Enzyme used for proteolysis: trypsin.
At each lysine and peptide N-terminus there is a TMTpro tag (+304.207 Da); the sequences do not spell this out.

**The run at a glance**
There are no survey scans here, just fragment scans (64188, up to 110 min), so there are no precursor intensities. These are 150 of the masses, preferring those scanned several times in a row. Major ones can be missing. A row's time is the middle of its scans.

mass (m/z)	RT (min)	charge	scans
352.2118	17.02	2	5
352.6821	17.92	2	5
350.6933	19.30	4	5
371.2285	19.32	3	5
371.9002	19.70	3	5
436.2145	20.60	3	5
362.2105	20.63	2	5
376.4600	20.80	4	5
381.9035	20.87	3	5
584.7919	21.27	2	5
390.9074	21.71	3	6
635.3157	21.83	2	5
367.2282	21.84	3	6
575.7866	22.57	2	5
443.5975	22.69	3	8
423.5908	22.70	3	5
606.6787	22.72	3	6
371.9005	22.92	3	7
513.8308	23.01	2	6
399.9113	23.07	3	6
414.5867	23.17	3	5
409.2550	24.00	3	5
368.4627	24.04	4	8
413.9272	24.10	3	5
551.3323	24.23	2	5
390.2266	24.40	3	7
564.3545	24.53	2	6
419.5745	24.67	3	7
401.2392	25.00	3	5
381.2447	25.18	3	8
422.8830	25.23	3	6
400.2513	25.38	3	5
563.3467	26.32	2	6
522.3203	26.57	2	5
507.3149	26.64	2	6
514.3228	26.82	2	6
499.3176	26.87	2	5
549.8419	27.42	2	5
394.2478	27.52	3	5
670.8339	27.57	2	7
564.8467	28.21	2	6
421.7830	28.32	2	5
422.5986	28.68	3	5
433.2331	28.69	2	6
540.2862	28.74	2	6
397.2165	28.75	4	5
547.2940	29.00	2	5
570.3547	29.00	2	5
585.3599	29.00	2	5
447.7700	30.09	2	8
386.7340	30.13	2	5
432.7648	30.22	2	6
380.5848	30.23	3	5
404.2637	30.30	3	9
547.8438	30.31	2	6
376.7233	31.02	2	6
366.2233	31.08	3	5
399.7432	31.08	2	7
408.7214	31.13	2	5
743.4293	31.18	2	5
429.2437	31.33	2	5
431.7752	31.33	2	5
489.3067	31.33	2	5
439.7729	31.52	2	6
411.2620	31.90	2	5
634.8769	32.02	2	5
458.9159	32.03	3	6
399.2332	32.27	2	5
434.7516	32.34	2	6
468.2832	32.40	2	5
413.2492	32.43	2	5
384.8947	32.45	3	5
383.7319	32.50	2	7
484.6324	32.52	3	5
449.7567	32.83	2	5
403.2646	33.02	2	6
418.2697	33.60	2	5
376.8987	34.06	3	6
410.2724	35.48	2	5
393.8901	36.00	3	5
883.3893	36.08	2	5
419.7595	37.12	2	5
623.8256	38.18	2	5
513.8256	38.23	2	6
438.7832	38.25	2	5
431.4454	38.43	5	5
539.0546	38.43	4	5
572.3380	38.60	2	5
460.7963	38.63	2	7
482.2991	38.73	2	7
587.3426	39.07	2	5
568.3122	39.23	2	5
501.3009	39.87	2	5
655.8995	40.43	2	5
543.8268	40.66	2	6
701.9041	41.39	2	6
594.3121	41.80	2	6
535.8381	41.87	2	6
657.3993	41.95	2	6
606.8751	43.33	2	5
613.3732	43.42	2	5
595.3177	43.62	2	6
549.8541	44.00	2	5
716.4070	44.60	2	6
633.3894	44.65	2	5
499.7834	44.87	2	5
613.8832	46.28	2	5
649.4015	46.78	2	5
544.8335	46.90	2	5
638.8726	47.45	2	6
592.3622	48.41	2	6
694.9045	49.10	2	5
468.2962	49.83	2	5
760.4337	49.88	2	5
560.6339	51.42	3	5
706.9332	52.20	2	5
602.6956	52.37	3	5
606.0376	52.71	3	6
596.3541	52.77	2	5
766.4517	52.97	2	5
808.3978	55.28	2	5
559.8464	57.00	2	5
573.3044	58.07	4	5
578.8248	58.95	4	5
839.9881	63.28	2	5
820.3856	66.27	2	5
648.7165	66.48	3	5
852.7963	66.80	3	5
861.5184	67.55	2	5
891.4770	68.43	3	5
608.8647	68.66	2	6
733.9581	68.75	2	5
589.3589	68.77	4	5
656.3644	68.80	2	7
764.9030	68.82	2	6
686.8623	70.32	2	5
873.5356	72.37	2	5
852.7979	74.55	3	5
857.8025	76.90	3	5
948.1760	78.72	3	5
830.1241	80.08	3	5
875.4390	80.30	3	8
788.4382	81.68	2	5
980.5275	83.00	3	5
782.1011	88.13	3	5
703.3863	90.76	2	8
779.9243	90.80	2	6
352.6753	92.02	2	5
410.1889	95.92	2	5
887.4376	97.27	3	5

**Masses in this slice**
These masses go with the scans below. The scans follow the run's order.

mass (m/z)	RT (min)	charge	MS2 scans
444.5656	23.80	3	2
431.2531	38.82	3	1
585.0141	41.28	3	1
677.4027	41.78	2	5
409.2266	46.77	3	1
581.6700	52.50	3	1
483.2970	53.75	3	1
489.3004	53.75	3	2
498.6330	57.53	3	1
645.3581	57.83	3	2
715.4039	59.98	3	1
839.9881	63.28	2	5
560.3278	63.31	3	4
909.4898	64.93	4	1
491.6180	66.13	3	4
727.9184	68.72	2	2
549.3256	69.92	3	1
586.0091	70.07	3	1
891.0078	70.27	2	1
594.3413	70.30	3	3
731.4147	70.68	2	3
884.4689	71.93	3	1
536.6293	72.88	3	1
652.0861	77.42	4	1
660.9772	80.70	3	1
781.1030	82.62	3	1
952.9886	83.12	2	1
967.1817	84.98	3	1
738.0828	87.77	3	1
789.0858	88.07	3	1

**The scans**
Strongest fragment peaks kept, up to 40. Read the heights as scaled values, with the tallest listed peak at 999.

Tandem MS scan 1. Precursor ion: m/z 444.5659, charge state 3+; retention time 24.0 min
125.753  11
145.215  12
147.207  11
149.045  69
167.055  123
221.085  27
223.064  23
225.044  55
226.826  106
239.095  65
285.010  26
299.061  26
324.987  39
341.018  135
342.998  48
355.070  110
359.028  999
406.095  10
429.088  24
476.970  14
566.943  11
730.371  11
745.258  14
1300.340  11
Identified fragments: nothing assigned
Candidate: none found

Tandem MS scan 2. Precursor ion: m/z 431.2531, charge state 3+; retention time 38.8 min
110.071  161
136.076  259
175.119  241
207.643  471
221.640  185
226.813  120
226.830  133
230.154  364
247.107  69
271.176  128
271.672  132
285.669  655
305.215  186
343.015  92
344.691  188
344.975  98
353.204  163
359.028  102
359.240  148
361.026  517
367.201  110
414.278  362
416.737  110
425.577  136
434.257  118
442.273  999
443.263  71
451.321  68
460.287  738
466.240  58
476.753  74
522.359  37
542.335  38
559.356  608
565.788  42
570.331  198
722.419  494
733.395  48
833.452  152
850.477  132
Identified fragments:
- 175.119: y1+ +R
- 359.240: y3+ +AI
- 460.287: y4+ +T
- 559.356: y5+ +V
- 722.419: y6+ +Y
- 850.477: y7+ +Q
- 442.273: b1+ +H
- 221.640: b1++
- 570.331: b2+ +Q
- 285.669: b2++
- 733.395: b3+ +Y
- 367.201: b3++
- 416.737: b4++ +V
- 271.176: y2-NH3+
- 443.263: y4-NH3+
- 271.672: y5-NH3++
- 353.204: y6-NH3++
- 833.452: y7-NH3+
- 414.278: a1+
- 542.335: a2+
- 425.577: prec-NH3+++
- 110.071: immonium H
- 136.076: immonium Y
- 305.215: tag ion
Candidate: HQYVTAIR 99%

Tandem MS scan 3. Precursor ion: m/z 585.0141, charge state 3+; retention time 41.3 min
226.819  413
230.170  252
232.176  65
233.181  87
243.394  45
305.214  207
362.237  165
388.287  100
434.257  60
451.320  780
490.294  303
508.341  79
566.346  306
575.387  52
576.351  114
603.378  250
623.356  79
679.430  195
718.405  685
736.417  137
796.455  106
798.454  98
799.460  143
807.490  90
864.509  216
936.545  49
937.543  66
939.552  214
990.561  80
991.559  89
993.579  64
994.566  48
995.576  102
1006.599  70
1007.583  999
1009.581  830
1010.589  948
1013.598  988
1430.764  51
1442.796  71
Identified fragments: nothing assigned
Candidate: unidentified

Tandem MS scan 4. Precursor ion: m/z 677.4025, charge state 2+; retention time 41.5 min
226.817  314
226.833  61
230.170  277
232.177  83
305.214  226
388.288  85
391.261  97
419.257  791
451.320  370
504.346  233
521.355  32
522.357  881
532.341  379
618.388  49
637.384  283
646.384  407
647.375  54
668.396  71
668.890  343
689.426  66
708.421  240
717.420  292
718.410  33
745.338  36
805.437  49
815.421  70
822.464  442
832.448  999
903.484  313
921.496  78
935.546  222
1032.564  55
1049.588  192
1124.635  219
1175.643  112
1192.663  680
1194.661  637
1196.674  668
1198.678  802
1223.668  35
Identified fragments:
- 451.320: y1+ +K
- 522.357: y2+ +A
- 637.384: y3+ +D
- 708.421: y4+ +A
- 822.464: y5+ +N
- 935.546: y6+ +I
- 419.257: b1+ +N
- 532.341: b2+ +I
- 646.384: b3+ +N
- 717.420: b4+ +A
- 832.448: b5+ +D
- 903.484: b6+ +A
- 805.437: y5-NH3+
- 815.421: b5-NH3+
- 391.261: a1+
- 504.346: a2+
- 618.388: a3+
- 689.426: a4+
- 668.396: prec-H2O++
- 668.890: prec-NH3++
- 305.214: tag ion
Candidate: NINADAK 99%

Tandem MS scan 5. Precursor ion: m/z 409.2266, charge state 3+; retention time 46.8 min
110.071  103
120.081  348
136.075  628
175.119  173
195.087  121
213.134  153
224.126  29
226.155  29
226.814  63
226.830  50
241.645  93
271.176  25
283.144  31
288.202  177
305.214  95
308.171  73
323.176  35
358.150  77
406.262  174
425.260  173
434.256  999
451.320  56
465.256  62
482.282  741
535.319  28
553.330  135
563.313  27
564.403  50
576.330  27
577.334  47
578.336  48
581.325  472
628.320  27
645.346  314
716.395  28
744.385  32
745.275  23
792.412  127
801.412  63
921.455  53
Identified fragments:
- 175.119: y1+ +R
- 288.202: y2+ +L
- 425.260: y3+ +H
- 213.134: y3++
- 482.282: y4+ +G
- 241.645: y4++
- 645.346: y5+ +Y
- 323.176: y5++
- 792.412: y6+ +F
- 434.256: b1+ +E
- 581.325: b2+ +F
- 744.385: b3+ +Y
- 801.412: b4+ +G
- 271.176: y2-NH3+
- 465.256: y4-NH3+
- 628.320: y5-NH3+
- 563.313: b2-H2O+
- 406.262: a1+
- 553.330: a2+
- 716.395: a3+
- 195.087: internal-GH
- 308.171: internal-GHL
- 358.150: internal-YGH
- 110.071: immonium H
- 120.081: immonium F
- 136.075: immonium Y
- 305.214: tag ion
Candidate: EFYGHLR 99%

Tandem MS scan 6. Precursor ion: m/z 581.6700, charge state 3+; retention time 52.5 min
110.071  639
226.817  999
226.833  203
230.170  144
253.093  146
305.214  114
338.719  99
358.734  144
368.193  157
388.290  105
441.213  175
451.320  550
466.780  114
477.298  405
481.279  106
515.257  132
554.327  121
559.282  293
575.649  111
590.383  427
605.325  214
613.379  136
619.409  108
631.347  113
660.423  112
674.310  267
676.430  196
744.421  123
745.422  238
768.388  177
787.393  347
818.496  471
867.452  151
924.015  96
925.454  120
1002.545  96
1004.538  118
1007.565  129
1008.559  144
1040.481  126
Identified fragments:
- 451.320: y1+ +K
- 676.430: y3+ +PQ
- 338.719: y3++
- 605.325: b3+ +NEG
- 768.388: b4+ +Y
- 867.452: b5+ +V
- 305.214: tag ion
Candidate: NEGYVVTPQK 95%

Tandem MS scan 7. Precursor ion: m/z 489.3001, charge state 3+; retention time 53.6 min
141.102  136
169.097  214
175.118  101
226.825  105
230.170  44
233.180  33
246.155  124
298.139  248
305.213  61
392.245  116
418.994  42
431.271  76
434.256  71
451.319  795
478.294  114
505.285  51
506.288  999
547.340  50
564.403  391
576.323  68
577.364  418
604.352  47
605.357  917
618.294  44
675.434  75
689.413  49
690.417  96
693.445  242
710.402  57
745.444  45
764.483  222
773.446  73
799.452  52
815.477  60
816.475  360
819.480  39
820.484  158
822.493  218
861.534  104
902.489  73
Identified fragments:
- 451.319: y1+ +K
- 564.403: y2+ +L
- 693.445: y3+ +E
- 764.483: y4+ +A
- 861.534: y5+ +P
- 431.271: y5++
- 392.245: b1+ +S
- 506.288: b2+ +N
- 605.357: b3+ +V
- 773.446: b5+ +PA
- 902.489: b6+ +E
- 675.434: y3-H2O+
- 478.294: a2+
- 577.364: a3+
- 141.102: internal-PA-CO
- 169.097: internal-PA
- 298.139: internal-PAE
- 305.213: tag ion
Candidate: SNVPAELK 99%

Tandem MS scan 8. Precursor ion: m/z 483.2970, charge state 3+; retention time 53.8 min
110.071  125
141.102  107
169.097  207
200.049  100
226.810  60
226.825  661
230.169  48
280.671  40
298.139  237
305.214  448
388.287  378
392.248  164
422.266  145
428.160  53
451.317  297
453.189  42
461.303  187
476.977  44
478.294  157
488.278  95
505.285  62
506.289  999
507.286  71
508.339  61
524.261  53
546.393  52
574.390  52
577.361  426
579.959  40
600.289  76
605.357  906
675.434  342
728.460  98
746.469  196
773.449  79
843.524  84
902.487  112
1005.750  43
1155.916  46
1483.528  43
Identified fragments: nothing assigned
Candidate: no peptide assigned

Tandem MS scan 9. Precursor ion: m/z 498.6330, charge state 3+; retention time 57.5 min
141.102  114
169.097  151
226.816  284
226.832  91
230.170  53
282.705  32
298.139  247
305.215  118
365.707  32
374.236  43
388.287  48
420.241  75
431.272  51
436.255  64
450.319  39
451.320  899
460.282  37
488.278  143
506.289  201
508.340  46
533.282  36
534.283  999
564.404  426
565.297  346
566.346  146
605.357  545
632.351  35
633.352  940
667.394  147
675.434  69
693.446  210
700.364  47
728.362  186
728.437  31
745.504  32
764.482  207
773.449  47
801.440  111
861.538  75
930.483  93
Compared with scan 7, this peptide measures about 28.00 Da heavier. Recurring here: that scan's y1+, y2+, y3+, y4+, y5+ and y5++. Moved by the same mass: that scan's b1+ to 420.241, b2+ to 534.283, b3+ to 633.352, b5+ to 801.440, b6+ to 930.483.
Identified fragments:
- 451.320: y1+ +K
- 564.404: y2+ +L
- 282.705: y2++
- 693.446: y3+ +E
- 764.482: y4+ +A
- 861.538: y5+ +P
- 431.272: y5++
- 420.241: b1+ +S[Formyl]
- 534.283: b2+ +N
- 633.352: b3+ +V
- 801.440: b5+ +PA
- 930.483: b6+ +E
- 675.434: y3-H2O+
- 374.236: y4-NH3++
- 506.289: a2+
- 605.357: a3+
- 773.449: a5+
- 141.102: internal-PA-CO
- 169.097: internal-PA
- 298.139: internal-PAE
- 305.215: tag ion
Candidate: S[Formyl]NVPAELK 85%

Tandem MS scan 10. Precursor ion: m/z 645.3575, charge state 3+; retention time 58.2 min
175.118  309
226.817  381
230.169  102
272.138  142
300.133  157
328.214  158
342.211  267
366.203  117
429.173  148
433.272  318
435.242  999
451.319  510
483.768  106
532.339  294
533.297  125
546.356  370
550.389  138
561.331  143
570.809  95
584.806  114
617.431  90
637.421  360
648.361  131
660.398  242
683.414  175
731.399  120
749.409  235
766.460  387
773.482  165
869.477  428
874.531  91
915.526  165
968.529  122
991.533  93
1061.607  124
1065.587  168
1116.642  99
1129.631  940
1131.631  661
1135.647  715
Identified fragments:
- 451.319: y1+ +K
- 550.389: y2+ +V
- 637.421: y3+ +S
- 766.460: y4+ +E
- 968.529: y5+ +W[Oxidation]
- 1065.587: y6+ +P
- 533.297: y6++
- 433.272: b1+ +Q
- 546.356: b2+ +L
- 683.414: b3+ +H
- 342.211: b3++
- 869.477: b5+ +AD
- 435.242: b5++
- 483.768: b6++ +P
- 584.806: b7++ +W[Oxidation]
- 272.138: internal-PW[Oxidation]-CO
- 300.133: internal-PW[Oxidation]
- 429.173: internal-PW[Oxidation]E
Candidate: QLHADPW[Oxidation]ESVK 90%

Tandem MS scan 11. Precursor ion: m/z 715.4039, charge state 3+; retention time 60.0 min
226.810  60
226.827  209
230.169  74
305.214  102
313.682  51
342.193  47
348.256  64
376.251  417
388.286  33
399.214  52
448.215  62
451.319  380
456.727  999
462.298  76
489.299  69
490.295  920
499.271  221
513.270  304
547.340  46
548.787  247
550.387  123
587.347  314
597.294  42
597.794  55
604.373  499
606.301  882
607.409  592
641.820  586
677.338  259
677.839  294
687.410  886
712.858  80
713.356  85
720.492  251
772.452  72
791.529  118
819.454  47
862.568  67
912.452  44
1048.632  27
Identified fragments:
- 451.319: y1+ +K
- 550.387: y2+ +V
- 607.409: y3+ +G
- 720.492: y4+ +L
- 791.529: y5+ +A
- 862.568: y6+ +A
- 1048.632: y8+ +DA
- 489.299: b2+ +PS
- 313.682: b3++ +H
- 342.193: b4++ +G
- 399.214: b5++ +N
- 912.452: b6+ +D
- 456.727: b6++
- 513.270: b7++ +I
- 548.787: b8++ +A
- 606.301: b9++ +D
- 641.820: b10++ +A
- 677.338: b11++ +A
- 712.858: b12++ +A
- 819.454: y14-H2O++
- 448.215: b6-NH3++
- 597.294: b9-H2O++
- 597.794: b9-NH3++
- 305.214: tag ion
- 677.839: b11++ M+1
- 713.356: b12++ M+1
Candidate: PSHGNDIADAAALGVK 99%

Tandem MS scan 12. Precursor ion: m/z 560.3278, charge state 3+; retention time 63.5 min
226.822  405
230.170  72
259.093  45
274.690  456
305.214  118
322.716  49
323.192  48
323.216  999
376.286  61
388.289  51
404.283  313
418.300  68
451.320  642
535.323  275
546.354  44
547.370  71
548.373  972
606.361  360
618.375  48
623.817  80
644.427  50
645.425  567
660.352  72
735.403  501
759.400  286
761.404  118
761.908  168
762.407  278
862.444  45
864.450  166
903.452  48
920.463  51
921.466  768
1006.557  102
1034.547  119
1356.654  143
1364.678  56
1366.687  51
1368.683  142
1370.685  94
Identified fragments:
- 451.320: y1+ +K
- 548.373: y2+ +P
- 274.690: y2++
- 645.425: y3+ +P
- 323.216: y3++
- 404.283: b1+ +V
- 535.323: b2+ +M
- 606.361: b3+ +A
- 735.403: b4+ +E
- 864.450: b5+ +E
- 921.466: b6+ +G
- 1034.547: b7+ +L
- 903.452: b6-H2O+
- 376.286: a1+
- 1006.557: a7+
- 259.093: internal-EE
- 305.214: tag ion
Candidate: VMAEEGLPPK 99%

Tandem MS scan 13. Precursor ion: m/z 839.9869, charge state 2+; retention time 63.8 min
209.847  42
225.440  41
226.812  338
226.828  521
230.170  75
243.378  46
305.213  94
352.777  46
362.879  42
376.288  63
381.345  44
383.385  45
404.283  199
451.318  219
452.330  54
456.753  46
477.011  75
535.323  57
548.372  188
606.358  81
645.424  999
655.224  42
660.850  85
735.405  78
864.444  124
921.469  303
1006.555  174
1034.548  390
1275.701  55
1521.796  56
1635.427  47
Same neutral mass as scan 12, at another charge and at about the same time. Recurring here: scan 12's b3+, b4+, b5+, b6+, b7+, y1+, y2+ and y3+.
Identified fragments:
- 451.318: y1+ +K
- 548.372: y2+ +P
- 645.424: y3+ +P
- 1275.701: y9+
- 404.283: b1+ +V
- 535.323: b2+ +M
- 606.358: b3+ +A
- 735.405: b4+ +E
- 864.444: b5+ +E
- 921.469: b6+ +G
- 1034.548: b7+ +L
- 376.288: a1+
- 1006.555: a7+
- 305.213: tag ion
Candidate: VMAEEGLPPK 99%

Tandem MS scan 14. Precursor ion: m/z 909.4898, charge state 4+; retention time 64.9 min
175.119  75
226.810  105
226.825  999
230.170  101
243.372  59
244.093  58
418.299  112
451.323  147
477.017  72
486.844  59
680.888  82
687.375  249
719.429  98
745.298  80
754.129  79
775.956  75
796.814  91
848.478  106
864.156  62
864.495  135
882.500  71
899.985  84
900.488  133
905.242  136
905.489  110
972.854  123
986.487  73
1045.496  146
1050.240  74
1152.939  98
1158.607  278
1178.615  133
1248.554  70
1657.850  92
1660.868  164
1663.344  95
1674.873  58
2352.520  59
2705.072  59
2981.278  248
Identified fragments:
- 175.119: y1+ +R
- 687.375: y6+
- 1045.496: y9+ +END
- 986.487: y14++
- 972.854: y20+++
- 418.299: b1+ +L
- 719.429: b4+ +VSD
- 848.478: b5+ +E
- 775.956: b9++
- 796.814: b13+++
- 864.156: b15+++ +SD
- 905.242: prec-NH3++++
- 864.495: b15+++ M+1
- 905.489: prec-NH3++++ M+1
Candidate: LVSDEVGKNLYKESDENDAQIAER 90%

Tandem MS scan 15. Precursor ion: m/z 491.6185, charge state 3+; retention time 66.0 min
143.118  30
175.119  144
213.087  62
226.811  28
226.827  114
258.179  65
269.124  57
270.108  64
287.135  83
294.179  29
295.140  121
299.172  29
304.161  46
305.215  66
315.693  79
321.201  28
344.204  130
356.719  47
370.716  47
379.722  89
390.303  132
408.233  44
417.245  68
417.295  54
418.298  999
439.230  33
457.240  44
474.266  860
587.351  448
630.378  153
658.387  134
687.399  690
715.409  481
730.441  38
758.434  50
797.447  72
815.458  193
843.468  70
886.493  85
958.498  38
Identified fragments:
- 175.119: y1+ +R
- 304.161: y2+ +E
- 417.245: y3+ +I
- 474.266: y4+ +G
- 587.351: y5+ +L
- 294.179: y5++
- 658.387: y6+ +A
- 715.409: y7+ +G
- 843.468: y9+ +GA
- 958.498: y10+ +N[Deamidated]
- 418.298: b1+ +L
- 630.378: b3+ +PN[Deamidated]
- 687.399: b4+ +G
- 758.434: b5+ +A
- 815.458: b6+ +G
- 886.493: b7+ +A
- 287.135: y2-NH3+
- 457.240: y4-NH3+
- 797.447: b6-H2O+
- 390.303: a1+
- 730.441: a5+
- 213.087: internal-PN[Deamidated]
- 270.108: internal-PN[Deamidated]G
- 299.172: internal-GALG
- 305.215: tag ion
Candidate: LPN[Deamidated]GAGALGIER 99%

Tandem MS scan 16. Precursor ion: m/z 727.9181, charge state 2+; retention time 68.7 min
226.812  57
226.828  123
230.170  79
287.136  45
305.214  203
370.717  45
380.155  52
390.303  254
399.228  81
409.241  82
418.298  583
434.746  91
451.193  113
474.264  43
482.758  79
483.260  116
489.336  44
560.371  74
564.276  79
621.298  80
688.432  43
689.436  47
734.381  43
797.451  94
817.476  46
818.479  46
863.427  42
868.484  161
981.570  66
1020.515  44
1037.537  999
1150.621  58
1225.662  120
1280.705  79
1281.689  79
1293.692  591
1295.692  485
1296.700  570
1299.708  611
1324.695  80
Identified fragments:
- 474.264: y4+
- 1037.537: y11+
- 418.298: b1+ +L
- 797.451: b6+
- 868.484: b7+ +A
- 981.570: b8+ +L
- 1280.705: b11+ +GIE
- 287.136: y2-NH3+
- 1020.515: y11-NH3+
- 390.303: a1+
- 380.155: internal-PN[Ammonia-loss]GAG
- 451.193: internal-PN[Ammonia-loss]GAGA
- 305.214: tag ion
Candidate: LPN[Ammonia-loss]GAGALGIER 35%

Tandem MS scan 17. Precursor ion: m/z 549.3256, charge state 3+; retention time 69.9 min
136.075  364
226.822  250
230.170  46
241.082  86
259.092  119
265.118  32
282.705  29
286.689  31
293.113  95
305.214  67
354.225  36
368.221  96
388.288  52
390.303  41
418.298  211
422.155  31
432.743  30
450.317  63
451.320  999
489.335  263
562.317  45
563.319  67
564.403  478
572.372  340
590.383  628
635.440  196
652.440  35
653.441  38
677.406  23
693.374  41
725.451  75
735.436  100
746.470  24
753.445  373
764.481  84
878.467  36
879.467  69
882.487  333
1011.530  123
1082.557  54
Identified fragments:
- 451.320: y1+ +K
- 564.403: y2+ +L
- 282.705: y2++
- 635.440: y3+ +A
- 764.481: y4+ +E
- 418.298: b1+ +I
- 489.335: b2+ +A
- 590.383: b3+ +T
- 753.445: b4+ +Y
- 882.487: b5+ +E
- 1011.530: b6+ +E
- 1082.557: b7+ +A
- 746.470: y4-H2O+
- 572.372: b3-H2O+
- 735.436: b4-H2O+
- 390.303: a1+
- 725.451: a4+
- 241.082: internal-EE-H2O
- 259.092: internal-EE
- 265.118: internal-TY
- 293.113: internal-YE
- 422.155: internal-YEE
- 136.075: immonium Y
- 305.214: tag ion
Candidate: IATYEEALK 99%

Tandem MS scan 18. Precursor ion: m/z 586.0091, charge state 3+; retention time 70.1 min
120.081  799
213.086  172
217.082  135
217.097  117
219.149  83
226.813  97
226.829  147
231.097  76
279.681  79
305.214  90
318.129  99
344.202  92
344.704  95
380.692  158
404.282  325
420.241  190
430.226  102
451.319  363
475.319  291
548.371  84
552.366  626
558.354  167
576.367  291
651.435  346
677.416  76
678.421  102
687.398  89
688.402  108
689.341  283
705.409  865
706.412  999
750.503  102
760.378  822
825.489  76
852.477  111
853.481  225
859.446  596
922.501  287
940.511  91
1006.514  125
Identified fragments:
- 451.319: y1+ +K
- 552.366: y2+ +T
- 651.435: y3+ +V
- 750.503: y4+ +V
- 420.241: b1+ +D
- 689.341: b4+ +PDG
- 760.378: b5+ +A
- 859.446: b6+ +V
- 1006.514: b7+ +F
- 213.086: internal-PD
- 120.081: immonium F
- 305.214: tag ion
Candidate: DPDGAVFVVTK 99%

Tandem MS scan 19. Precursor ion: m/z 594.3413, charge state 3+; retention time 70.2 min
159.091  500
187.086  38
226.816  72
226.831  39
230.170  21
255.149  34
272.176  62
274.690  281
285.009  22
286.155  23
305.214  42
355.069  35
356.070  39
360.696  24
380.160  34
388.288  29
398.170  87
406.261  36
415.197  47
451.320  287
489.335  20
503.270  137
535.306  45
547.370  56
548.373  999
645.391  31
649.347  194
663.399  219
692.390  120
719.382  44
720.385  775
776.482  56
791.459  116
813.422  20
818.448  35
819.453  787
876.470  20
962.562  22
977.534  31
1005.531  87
Identified fragments:
- 451.320: y1+ +K
- 548.373: y2+ +P
- 274.690: y2++
- 663.399: y3+ +D
- 776.482: y4+ +L
- 962.562: y5+ +W
- 406.261: b1+ +T
- 535.306: b2+ +E
- 649.347: b4+ +GG
- 720.385: b5+ +A
- 819.453: b6+ +V
- 1005.531: b7+ +W
- 645.391: y3-H2O+
- 692.390: a5+
- 791.459: a6+
- 977.534: a7+
- 286.155: internal-VW
- 415.197: internal-WLD
- 159.091: immonium W
- 305.214: tag ion
Candidate: TEGGAVWLDPK 99%

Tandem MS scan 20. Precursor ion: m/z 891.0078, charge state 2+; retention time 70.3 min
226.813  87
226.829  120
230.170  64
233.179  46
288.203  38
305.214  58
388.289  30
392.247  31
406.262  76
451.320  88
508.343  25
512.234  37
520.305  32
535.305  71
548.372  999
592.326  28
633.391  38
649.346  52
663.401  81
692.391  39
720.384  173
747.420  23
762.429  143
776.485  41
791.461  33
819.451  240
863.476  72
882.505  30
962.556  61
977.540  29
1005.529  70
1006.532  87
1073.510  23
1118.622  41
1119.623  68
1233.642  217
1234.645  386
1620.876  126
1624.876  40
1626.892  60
The same neutral mass as scan 19, at another charge and at about the same time. Recurring here: scan 19's b5+, b6+, b7+, y1+, y2+, y3+, y4+ and y5+.
Identified fragments:
- 451.320: y1+ +K
- 548.372: y2+ +P
- 663.401: y3+ +D
- 776.485: y4+ +L
- 962.556: y5+ +W
- 406.262: b1+ +T
- 535.305: b2+ +E
- 592.326: b3+ +G
- 649.346: b4+ +G
- 720.384: b5+ +A
- 819.451: b6+ +V
- 1005.529: b7+ +W
- 1118.622: b8+ +L
- 1233.642: b9+ +D
- 692.391: a5+
- 791.461: a6+
- 977.540: a7+
- 305.214: tag ion
- 1006.532: b7+ M+1
Candidate: TEGGAVWLDPK 99%

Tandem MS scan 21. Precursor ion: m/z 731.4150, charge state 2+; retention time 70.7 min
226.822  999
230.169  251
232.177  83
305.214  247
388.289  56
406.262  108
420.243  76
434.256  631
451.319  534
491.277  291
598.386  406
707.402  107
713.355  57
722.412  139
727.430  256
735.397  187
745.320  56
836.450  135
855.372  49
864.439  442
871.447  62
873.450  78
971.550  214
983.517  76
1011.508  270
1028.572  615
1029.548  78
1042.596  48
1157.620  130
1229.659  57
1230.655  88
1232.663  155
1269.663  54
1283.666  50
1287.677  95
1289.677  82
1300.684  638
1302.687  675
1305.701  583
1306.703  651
Identified fragments:
- 451.319: y1+ +K
- 598.386: y2+ +F
- 727.430: y3+ +E
- 971.550: y5+ +PF
- 1028.572: y6+ +G
- 434.256: b1+ +E
- 491.277: b2+ +G
- 735.397: b4+ +PF
- 864.439: b5+ +E
- 1011.508: b6+ +F
- 406.262: a1+
- 707.402: a4+
- 836.450: a5+
- 983.517: a6+
- 722.412: prec-H2O++
- 305.214: tag ion
Candidate: EGPFEFK 98%

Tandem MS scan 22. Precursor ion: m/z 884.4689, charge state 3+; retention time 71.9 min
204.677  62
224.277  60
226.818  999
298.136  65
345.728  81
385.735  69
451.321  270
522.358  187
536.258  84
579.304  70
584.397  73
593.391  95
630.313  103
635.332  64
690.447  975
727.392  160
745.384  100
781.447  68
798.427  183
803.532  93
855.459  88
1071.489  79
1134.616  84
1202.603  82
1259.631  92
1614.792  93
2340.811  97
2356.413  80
Identified fragments:
- 451.321: y1+ +K
- 522.358: y2+ +A
- 593.391: y3+ +A
- 690.447: y4+ +P
- 345.728: y4++
- 803.532: y5+ +I
- 727.392: b4+
- 798.427: b5+ +A
- 855.459: b6+ +G
- 1202.603: b9+ +M[Oxidation]SI
- 1259.631: b10+ +G
Candidate: YSTAAGM[Oxidation]SIGIDDM[Oxidation]VIPAAK 99%

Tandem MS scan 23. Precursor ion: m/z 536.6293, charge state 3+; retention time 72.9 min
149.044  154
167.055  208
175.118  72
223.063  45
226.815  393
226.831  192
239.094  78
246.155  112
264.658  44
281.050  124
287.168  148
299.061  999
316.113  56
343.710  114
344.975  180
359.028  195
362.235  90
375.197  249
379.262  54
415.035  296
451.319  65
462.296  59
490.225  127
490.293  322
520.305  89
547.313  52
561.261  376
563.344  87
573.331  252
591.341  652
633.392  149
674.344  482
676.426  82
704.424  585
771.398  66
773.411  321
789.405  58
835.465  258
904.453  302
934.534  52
Identified fragments:
- 175.118: y1+ +R
- 246.155: y2+ +A
- 375.197: y3+ +E
- 490.225: y4+ +D
- 561.261: y5+ +A
- 674.344: y6+ +L
- 773.411: y7+ +V
- 904.453: y8+ +M
- 362.235: b1+ +G
- 490.293: b2+ +Q
- 591.341: b3+ +T
- 704.424: b4+ +L
- 835.465: b5+ +M
- 934.534: b6+ +V
- 573.331: b3-H2O+
- 462.296: a2+
- 563.344: a3+
- 676.426: a4+
- 316.113: internal-ADE
Candidate: GQTLMVLADEAR 99%

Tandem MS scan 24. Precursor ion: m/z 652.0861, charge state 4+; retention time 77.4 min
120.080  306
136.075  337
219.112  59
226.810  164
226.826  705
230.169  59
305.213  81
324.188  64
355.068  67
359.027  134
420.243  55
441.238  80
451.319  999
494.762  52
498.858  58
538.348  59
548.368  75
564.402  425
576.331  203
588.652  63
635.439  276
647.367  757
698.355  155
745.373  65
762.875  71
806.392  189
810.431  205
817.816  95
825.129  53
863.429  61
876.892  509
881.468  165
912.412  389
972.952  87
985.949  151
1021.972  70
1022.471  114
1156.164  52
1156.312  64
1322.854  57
Identified fragments:
- 451.319: y1+ +K
- 564.402: y2+ +L
- 635.439: y3+ +A
- 698.355: y11++
- 762.875: y12++ +E
- 806.392: y13++ +S
- 420.243: b1+ +D
- 576.331: b3+ +VG
- 647.367: b4+ +A
- 810.431: b5+ +Y
- 881.468: b6+ +A
- 219.112: internal-AF
- 120.080: immonium F
- 136.075: immonium Y
- 305.213: tag ion
Candidate: DVGAYALSESSSGSDAFALK with a sodium ion in place of a proton (+21.982 Da); the site is not settled 90%

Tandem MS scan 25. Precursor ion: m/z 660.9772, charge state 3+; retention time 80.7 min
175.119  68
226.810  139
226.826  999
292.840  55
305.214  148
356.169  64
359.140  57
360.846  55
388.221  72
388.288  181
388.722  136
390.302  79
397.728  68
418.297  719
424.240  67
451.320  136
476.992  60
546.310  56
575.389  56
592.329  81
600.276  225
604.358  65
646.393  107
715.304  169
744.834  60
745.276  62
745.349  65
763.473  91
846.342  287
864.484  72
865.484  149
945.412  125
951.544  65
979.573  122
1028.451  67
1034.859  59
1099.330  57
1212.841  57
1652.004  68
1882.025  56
Identified fragments:
- 175.119: y1+ +R
- 600.276: y4+ +FYD
- 715.304: y5+ +D
- 846.342: y6+ +M
- 945.412: y7+ +V
- 418.297: b1+ +L
- 646.393: b3+ +PM
- 1028.451: y8-CH4SO+
- 390.302: a1+
- 305.214: tag ion
Candidate: LPMNEM[Oxidation]VMDFYDR 70%; else LPM[Oxidation]NEMVMDFYDR 25%
The fragments leave the site open.

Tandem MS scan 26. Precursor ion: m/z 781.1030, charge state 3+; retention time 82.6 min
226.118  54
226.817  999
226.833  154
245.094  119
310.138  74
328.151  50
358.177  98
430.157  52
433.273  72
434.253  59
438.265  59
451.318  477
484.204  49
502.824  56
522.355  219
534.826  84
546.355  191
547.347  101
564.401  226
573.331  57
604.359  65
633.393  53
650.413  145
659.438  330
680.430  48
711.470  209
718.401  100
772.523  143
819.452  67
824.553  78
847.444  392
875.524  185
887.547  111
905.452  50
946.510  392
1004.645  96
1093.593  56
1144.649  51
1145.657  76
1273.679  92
Identified fragments:
- 451.318: y1+ +K
- 564.401: y2+ +L
- 711.470: y3+ +F
- 824.553: y4+ +I
- 534.826: y6++ +PM[Oxidation]
- 434.253: b1+ +E
- 604.359: b3+ +LG
- 718.401: b4+ +N
- 847.444: b5+ +E
- 946.510: b6+ +V
- 1004.645: y6-CH4SO+
- 502.824: y6-CH4SO++
- 819.452: a5+
- 310.138: internal-PTE-H2O
- 328.151: internal-PTE
- 358.177: internal-PM[Oxidation]I
Candidate: ELGNEVPTEPM[Oxidation]IFLK 99%

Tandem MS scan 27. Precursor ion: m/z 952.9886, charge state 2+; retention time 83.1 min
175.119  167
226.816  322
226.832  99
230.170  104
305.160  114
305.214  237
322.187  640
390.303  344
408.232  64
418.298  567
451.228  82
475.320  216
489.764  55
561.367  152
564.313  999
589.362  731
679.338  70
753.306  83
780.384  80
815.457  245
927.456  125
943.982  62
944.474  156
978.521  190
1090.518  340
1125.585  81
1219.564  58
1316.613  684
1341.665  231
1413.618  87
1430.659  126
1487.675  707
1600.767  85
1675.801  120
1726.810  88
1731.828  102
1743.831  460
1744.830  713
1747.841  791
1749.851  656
Identified fragments:
- 175.119: y1+ +R
- 322.187: y2+ +F
- 451.228: y3+ +E
- 564.313: y4+ +I
- 679.338: y5+ +D
- 780.384: y6+ +T
- 927.456: y7+ +F
- 1090.518: y8+ +Y
- 1219.564: y9+ +E
- 1316.613: y10+ +P
- 1430.659: y11+ +N
- 1487.675: y12+ +G
- 418.298: b1+ +I
- 475.320: b2+ +G
- 589.362: b3+ +N
- 815.457: b5+ +PE
- 978.521: b6+ +Y
- 1125.585: b7+ +F
- 1341.665: b9+ +TD
- 305.160: y2-NH3+
- 1413.618: y11-NH3+
- 390.303: a1+
- 561.367: a3+
- 943.982: prec-H2O++
- 944.474: prec-NH3++
- 753.306: internal-PEYFTD
- 305.214: tag ion
Candidate: IGNPEYFTDIEFR 99%

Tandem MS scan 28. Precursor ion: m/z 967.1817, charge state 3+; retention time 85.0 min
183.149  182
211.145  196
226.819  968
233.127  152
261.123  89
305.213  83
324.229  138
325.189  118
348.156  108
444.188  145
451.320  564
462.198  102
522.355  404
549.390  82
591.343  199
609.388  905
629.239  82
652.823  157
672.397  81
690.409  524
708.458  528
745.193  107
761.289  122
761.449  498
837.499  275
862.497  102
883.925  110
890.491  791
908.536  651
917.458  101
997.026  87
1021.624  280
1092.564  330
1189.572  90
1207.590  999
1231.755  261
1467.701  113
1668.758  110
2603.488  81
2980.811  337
Identified fragments:
- 451.320: y1+ +K
- 522.355: y2+ +A
- 609.388: y3+ +S
- 708.458: y4+ +V
- 837.499: y5+ +E
- 908.536: y6+ +A
- 1021.624: y7+ +I
- 1231.755: y9+ +PI
- 591.343: b3+ +GQT
- 690.409: b4+ +V
- 761.449: b5+ +A
- 890.491: b6+ +E
- 1092.564: b7+ +W[Oxidation]
- 1207.590: b8+ +D
- 1467.701: b10+ +PY
- 672.397: b4-H2O+
- 1189.572: b8-H2O+
- 862.497: a6+
- 183.149: internal-PI-CO
- 211.145: internal-PI
- 233.127: internal-PY-CO
- 261.123: internal-PY
- 324.229: internal-PII
- 325.189: internal-NPI
- 348.156: internal-PYS
- 462.198: internal-PYSN
- 305.213: tag ion
Candidate: GQTVAEW[Oxidation]DPYSNPIIAEVSAK 90%

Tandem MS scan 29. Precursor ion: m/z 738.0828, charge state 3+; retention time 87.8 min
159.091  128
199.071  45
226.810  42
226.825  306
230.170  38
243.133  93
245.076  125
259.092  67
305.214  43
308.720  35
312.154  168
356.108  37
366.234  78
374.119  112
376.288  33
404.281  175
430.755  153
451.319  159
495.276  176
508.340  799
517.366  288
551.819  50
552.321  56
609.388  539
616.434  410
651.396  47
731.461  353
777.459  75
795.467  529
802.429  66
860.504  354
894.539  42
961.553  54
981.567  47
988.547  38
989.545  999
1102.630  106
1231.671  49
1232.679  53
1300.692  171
Identified fragments:
- 451.319: y1+ +K
- 508.340: y2+ +G
- 609.388: y3+ +T
- 795.467: y4+ +W
- 894.539: y5+ +V
- 981.567: y6+ +S
- 404.281: b1+ +V
- 517.366: b2+ +I
- 616.434: b3+ +V
- 731.461: b4+ +D
- 860.504: b5+ +E
- 989.545: b6+ +E
- 1102.630: b7+ +L
- 1231.671: b8+ +E
- 777.459: y4-H2O+
- 1300.692: b9-H2O+
- 376.288: a1+
- 961.553: a6+
- 243.133: internal-EL
- 245.076: internal-DE
- 259.092: internal-EE
- 356.108: internal-DEE-H2O
- 374.119: internal-DEE
- 159.091: immonium W
- 305.214: tag ion
- 1232.679: b8+ M+1
Candidate: VIVDEELESVWTGK 99%

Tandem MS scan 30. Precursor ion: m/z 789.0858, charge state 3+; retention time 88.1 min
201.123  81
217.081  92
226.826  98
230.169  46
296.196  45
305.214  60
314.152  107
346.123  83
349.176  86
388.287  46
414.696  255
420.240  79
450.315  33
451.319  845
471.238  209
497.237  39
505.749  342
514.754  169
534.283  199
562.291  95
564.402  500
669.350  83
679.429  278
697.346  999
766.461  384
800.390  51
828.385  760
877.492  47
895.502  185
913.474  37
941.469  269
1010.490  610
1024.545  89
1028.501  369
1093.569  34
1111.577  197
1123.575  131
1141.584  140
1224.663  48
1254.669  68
Identified fragments:
- 451.319: y1+ +K
- 564.402: y2+ +L
- 679.429: y3+ +D
- 766.461: y4+ +S
- 895.502: y5+ +E
- 1024.545: y6+ +E
- 1111.577: y7+ +S
- 1224.663: y8+ +L
- 420.240: b1+ +D
- 534.283: b2+ +N
- 697.346: b3+ +Y
- 828.385: b4+ +M
- 941.469: b5+ +L
- 1028.501: b6+ +S
- 1141.584: b7+ +L
- 1254.669: b8+ +L
- 877.492: y5-H2O+
- 1093.569: y7-H2O+
- 1010.490: b6-H2O+
- 1123.575: b7-H2O+
- 669.350: a3+
- 800.390: a4+
- 913.474: a5+
- 201.123: internal-LS
- 217.081: internal-SE
- 346.123: internal-SEE
- 305.214: tag ion
Candidate: DNYMLSLLSEESDLK 99%

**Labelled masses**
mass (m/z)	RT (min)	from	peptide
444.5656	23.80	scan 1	not assigned
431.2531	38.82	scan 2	HQYVTAIR
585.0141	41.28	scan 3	not assigned
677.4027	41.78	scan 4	NINADAK
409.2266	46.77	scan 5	EFYGHLR
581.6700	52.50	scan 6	NEGYVVTPQK
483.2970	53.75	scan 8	not assigned
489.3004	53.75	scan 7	SNVPAELK
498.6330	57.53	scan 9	S[Formyl]NVPAELK
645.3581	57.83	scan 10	QLHADPW[Oxidation]ESVK
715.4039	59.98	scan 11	PSHGNDIADAAALGVK
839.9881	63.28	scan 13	VMAEEGLPPK
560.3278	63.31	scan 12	VMAEEGLPPK
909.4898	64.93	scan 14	LVSDEVGKNLYKESDENDAQIAER
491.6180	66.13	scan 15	LPN[Deamidated]GAGALGIER
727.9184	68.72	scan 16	LPN[Ammonia-loss]GAGALGIER (only a guess)
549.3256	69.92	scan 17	IATYEEALK
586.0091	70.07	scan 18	DPDGAVFVVTK
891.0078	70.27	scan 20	TEGGAVWLDPK
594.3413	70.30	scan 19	TEGGAVWLDPK
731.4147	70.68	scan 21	EGPFEFK
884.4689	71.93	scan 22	YSTAAGM[Oxidation]SIGIDDM[Oxidation]VIPAAK
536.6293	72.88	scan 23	GQTLMVLADEAR
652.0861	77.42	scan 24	DVGAYALSESSSGSDAFALK with a sodium ion in place of a proton (+21.982 Da) (unlocalised)
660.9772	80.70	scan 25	LPMNEM[Oxidation]VMDFYDR (site uncertain)
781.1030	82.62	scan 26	ELGNEVPTEPM[Oxidation]IFLK
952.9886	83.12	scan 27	IGNPEYFTDIEFR
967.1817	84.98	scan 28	GQTVAEW[Oxidation]DPYSNPIIAEVSAK
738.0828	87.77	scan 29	VIVDEELESVWTGK
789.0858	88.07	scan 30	DNYMLSLLSEESDLK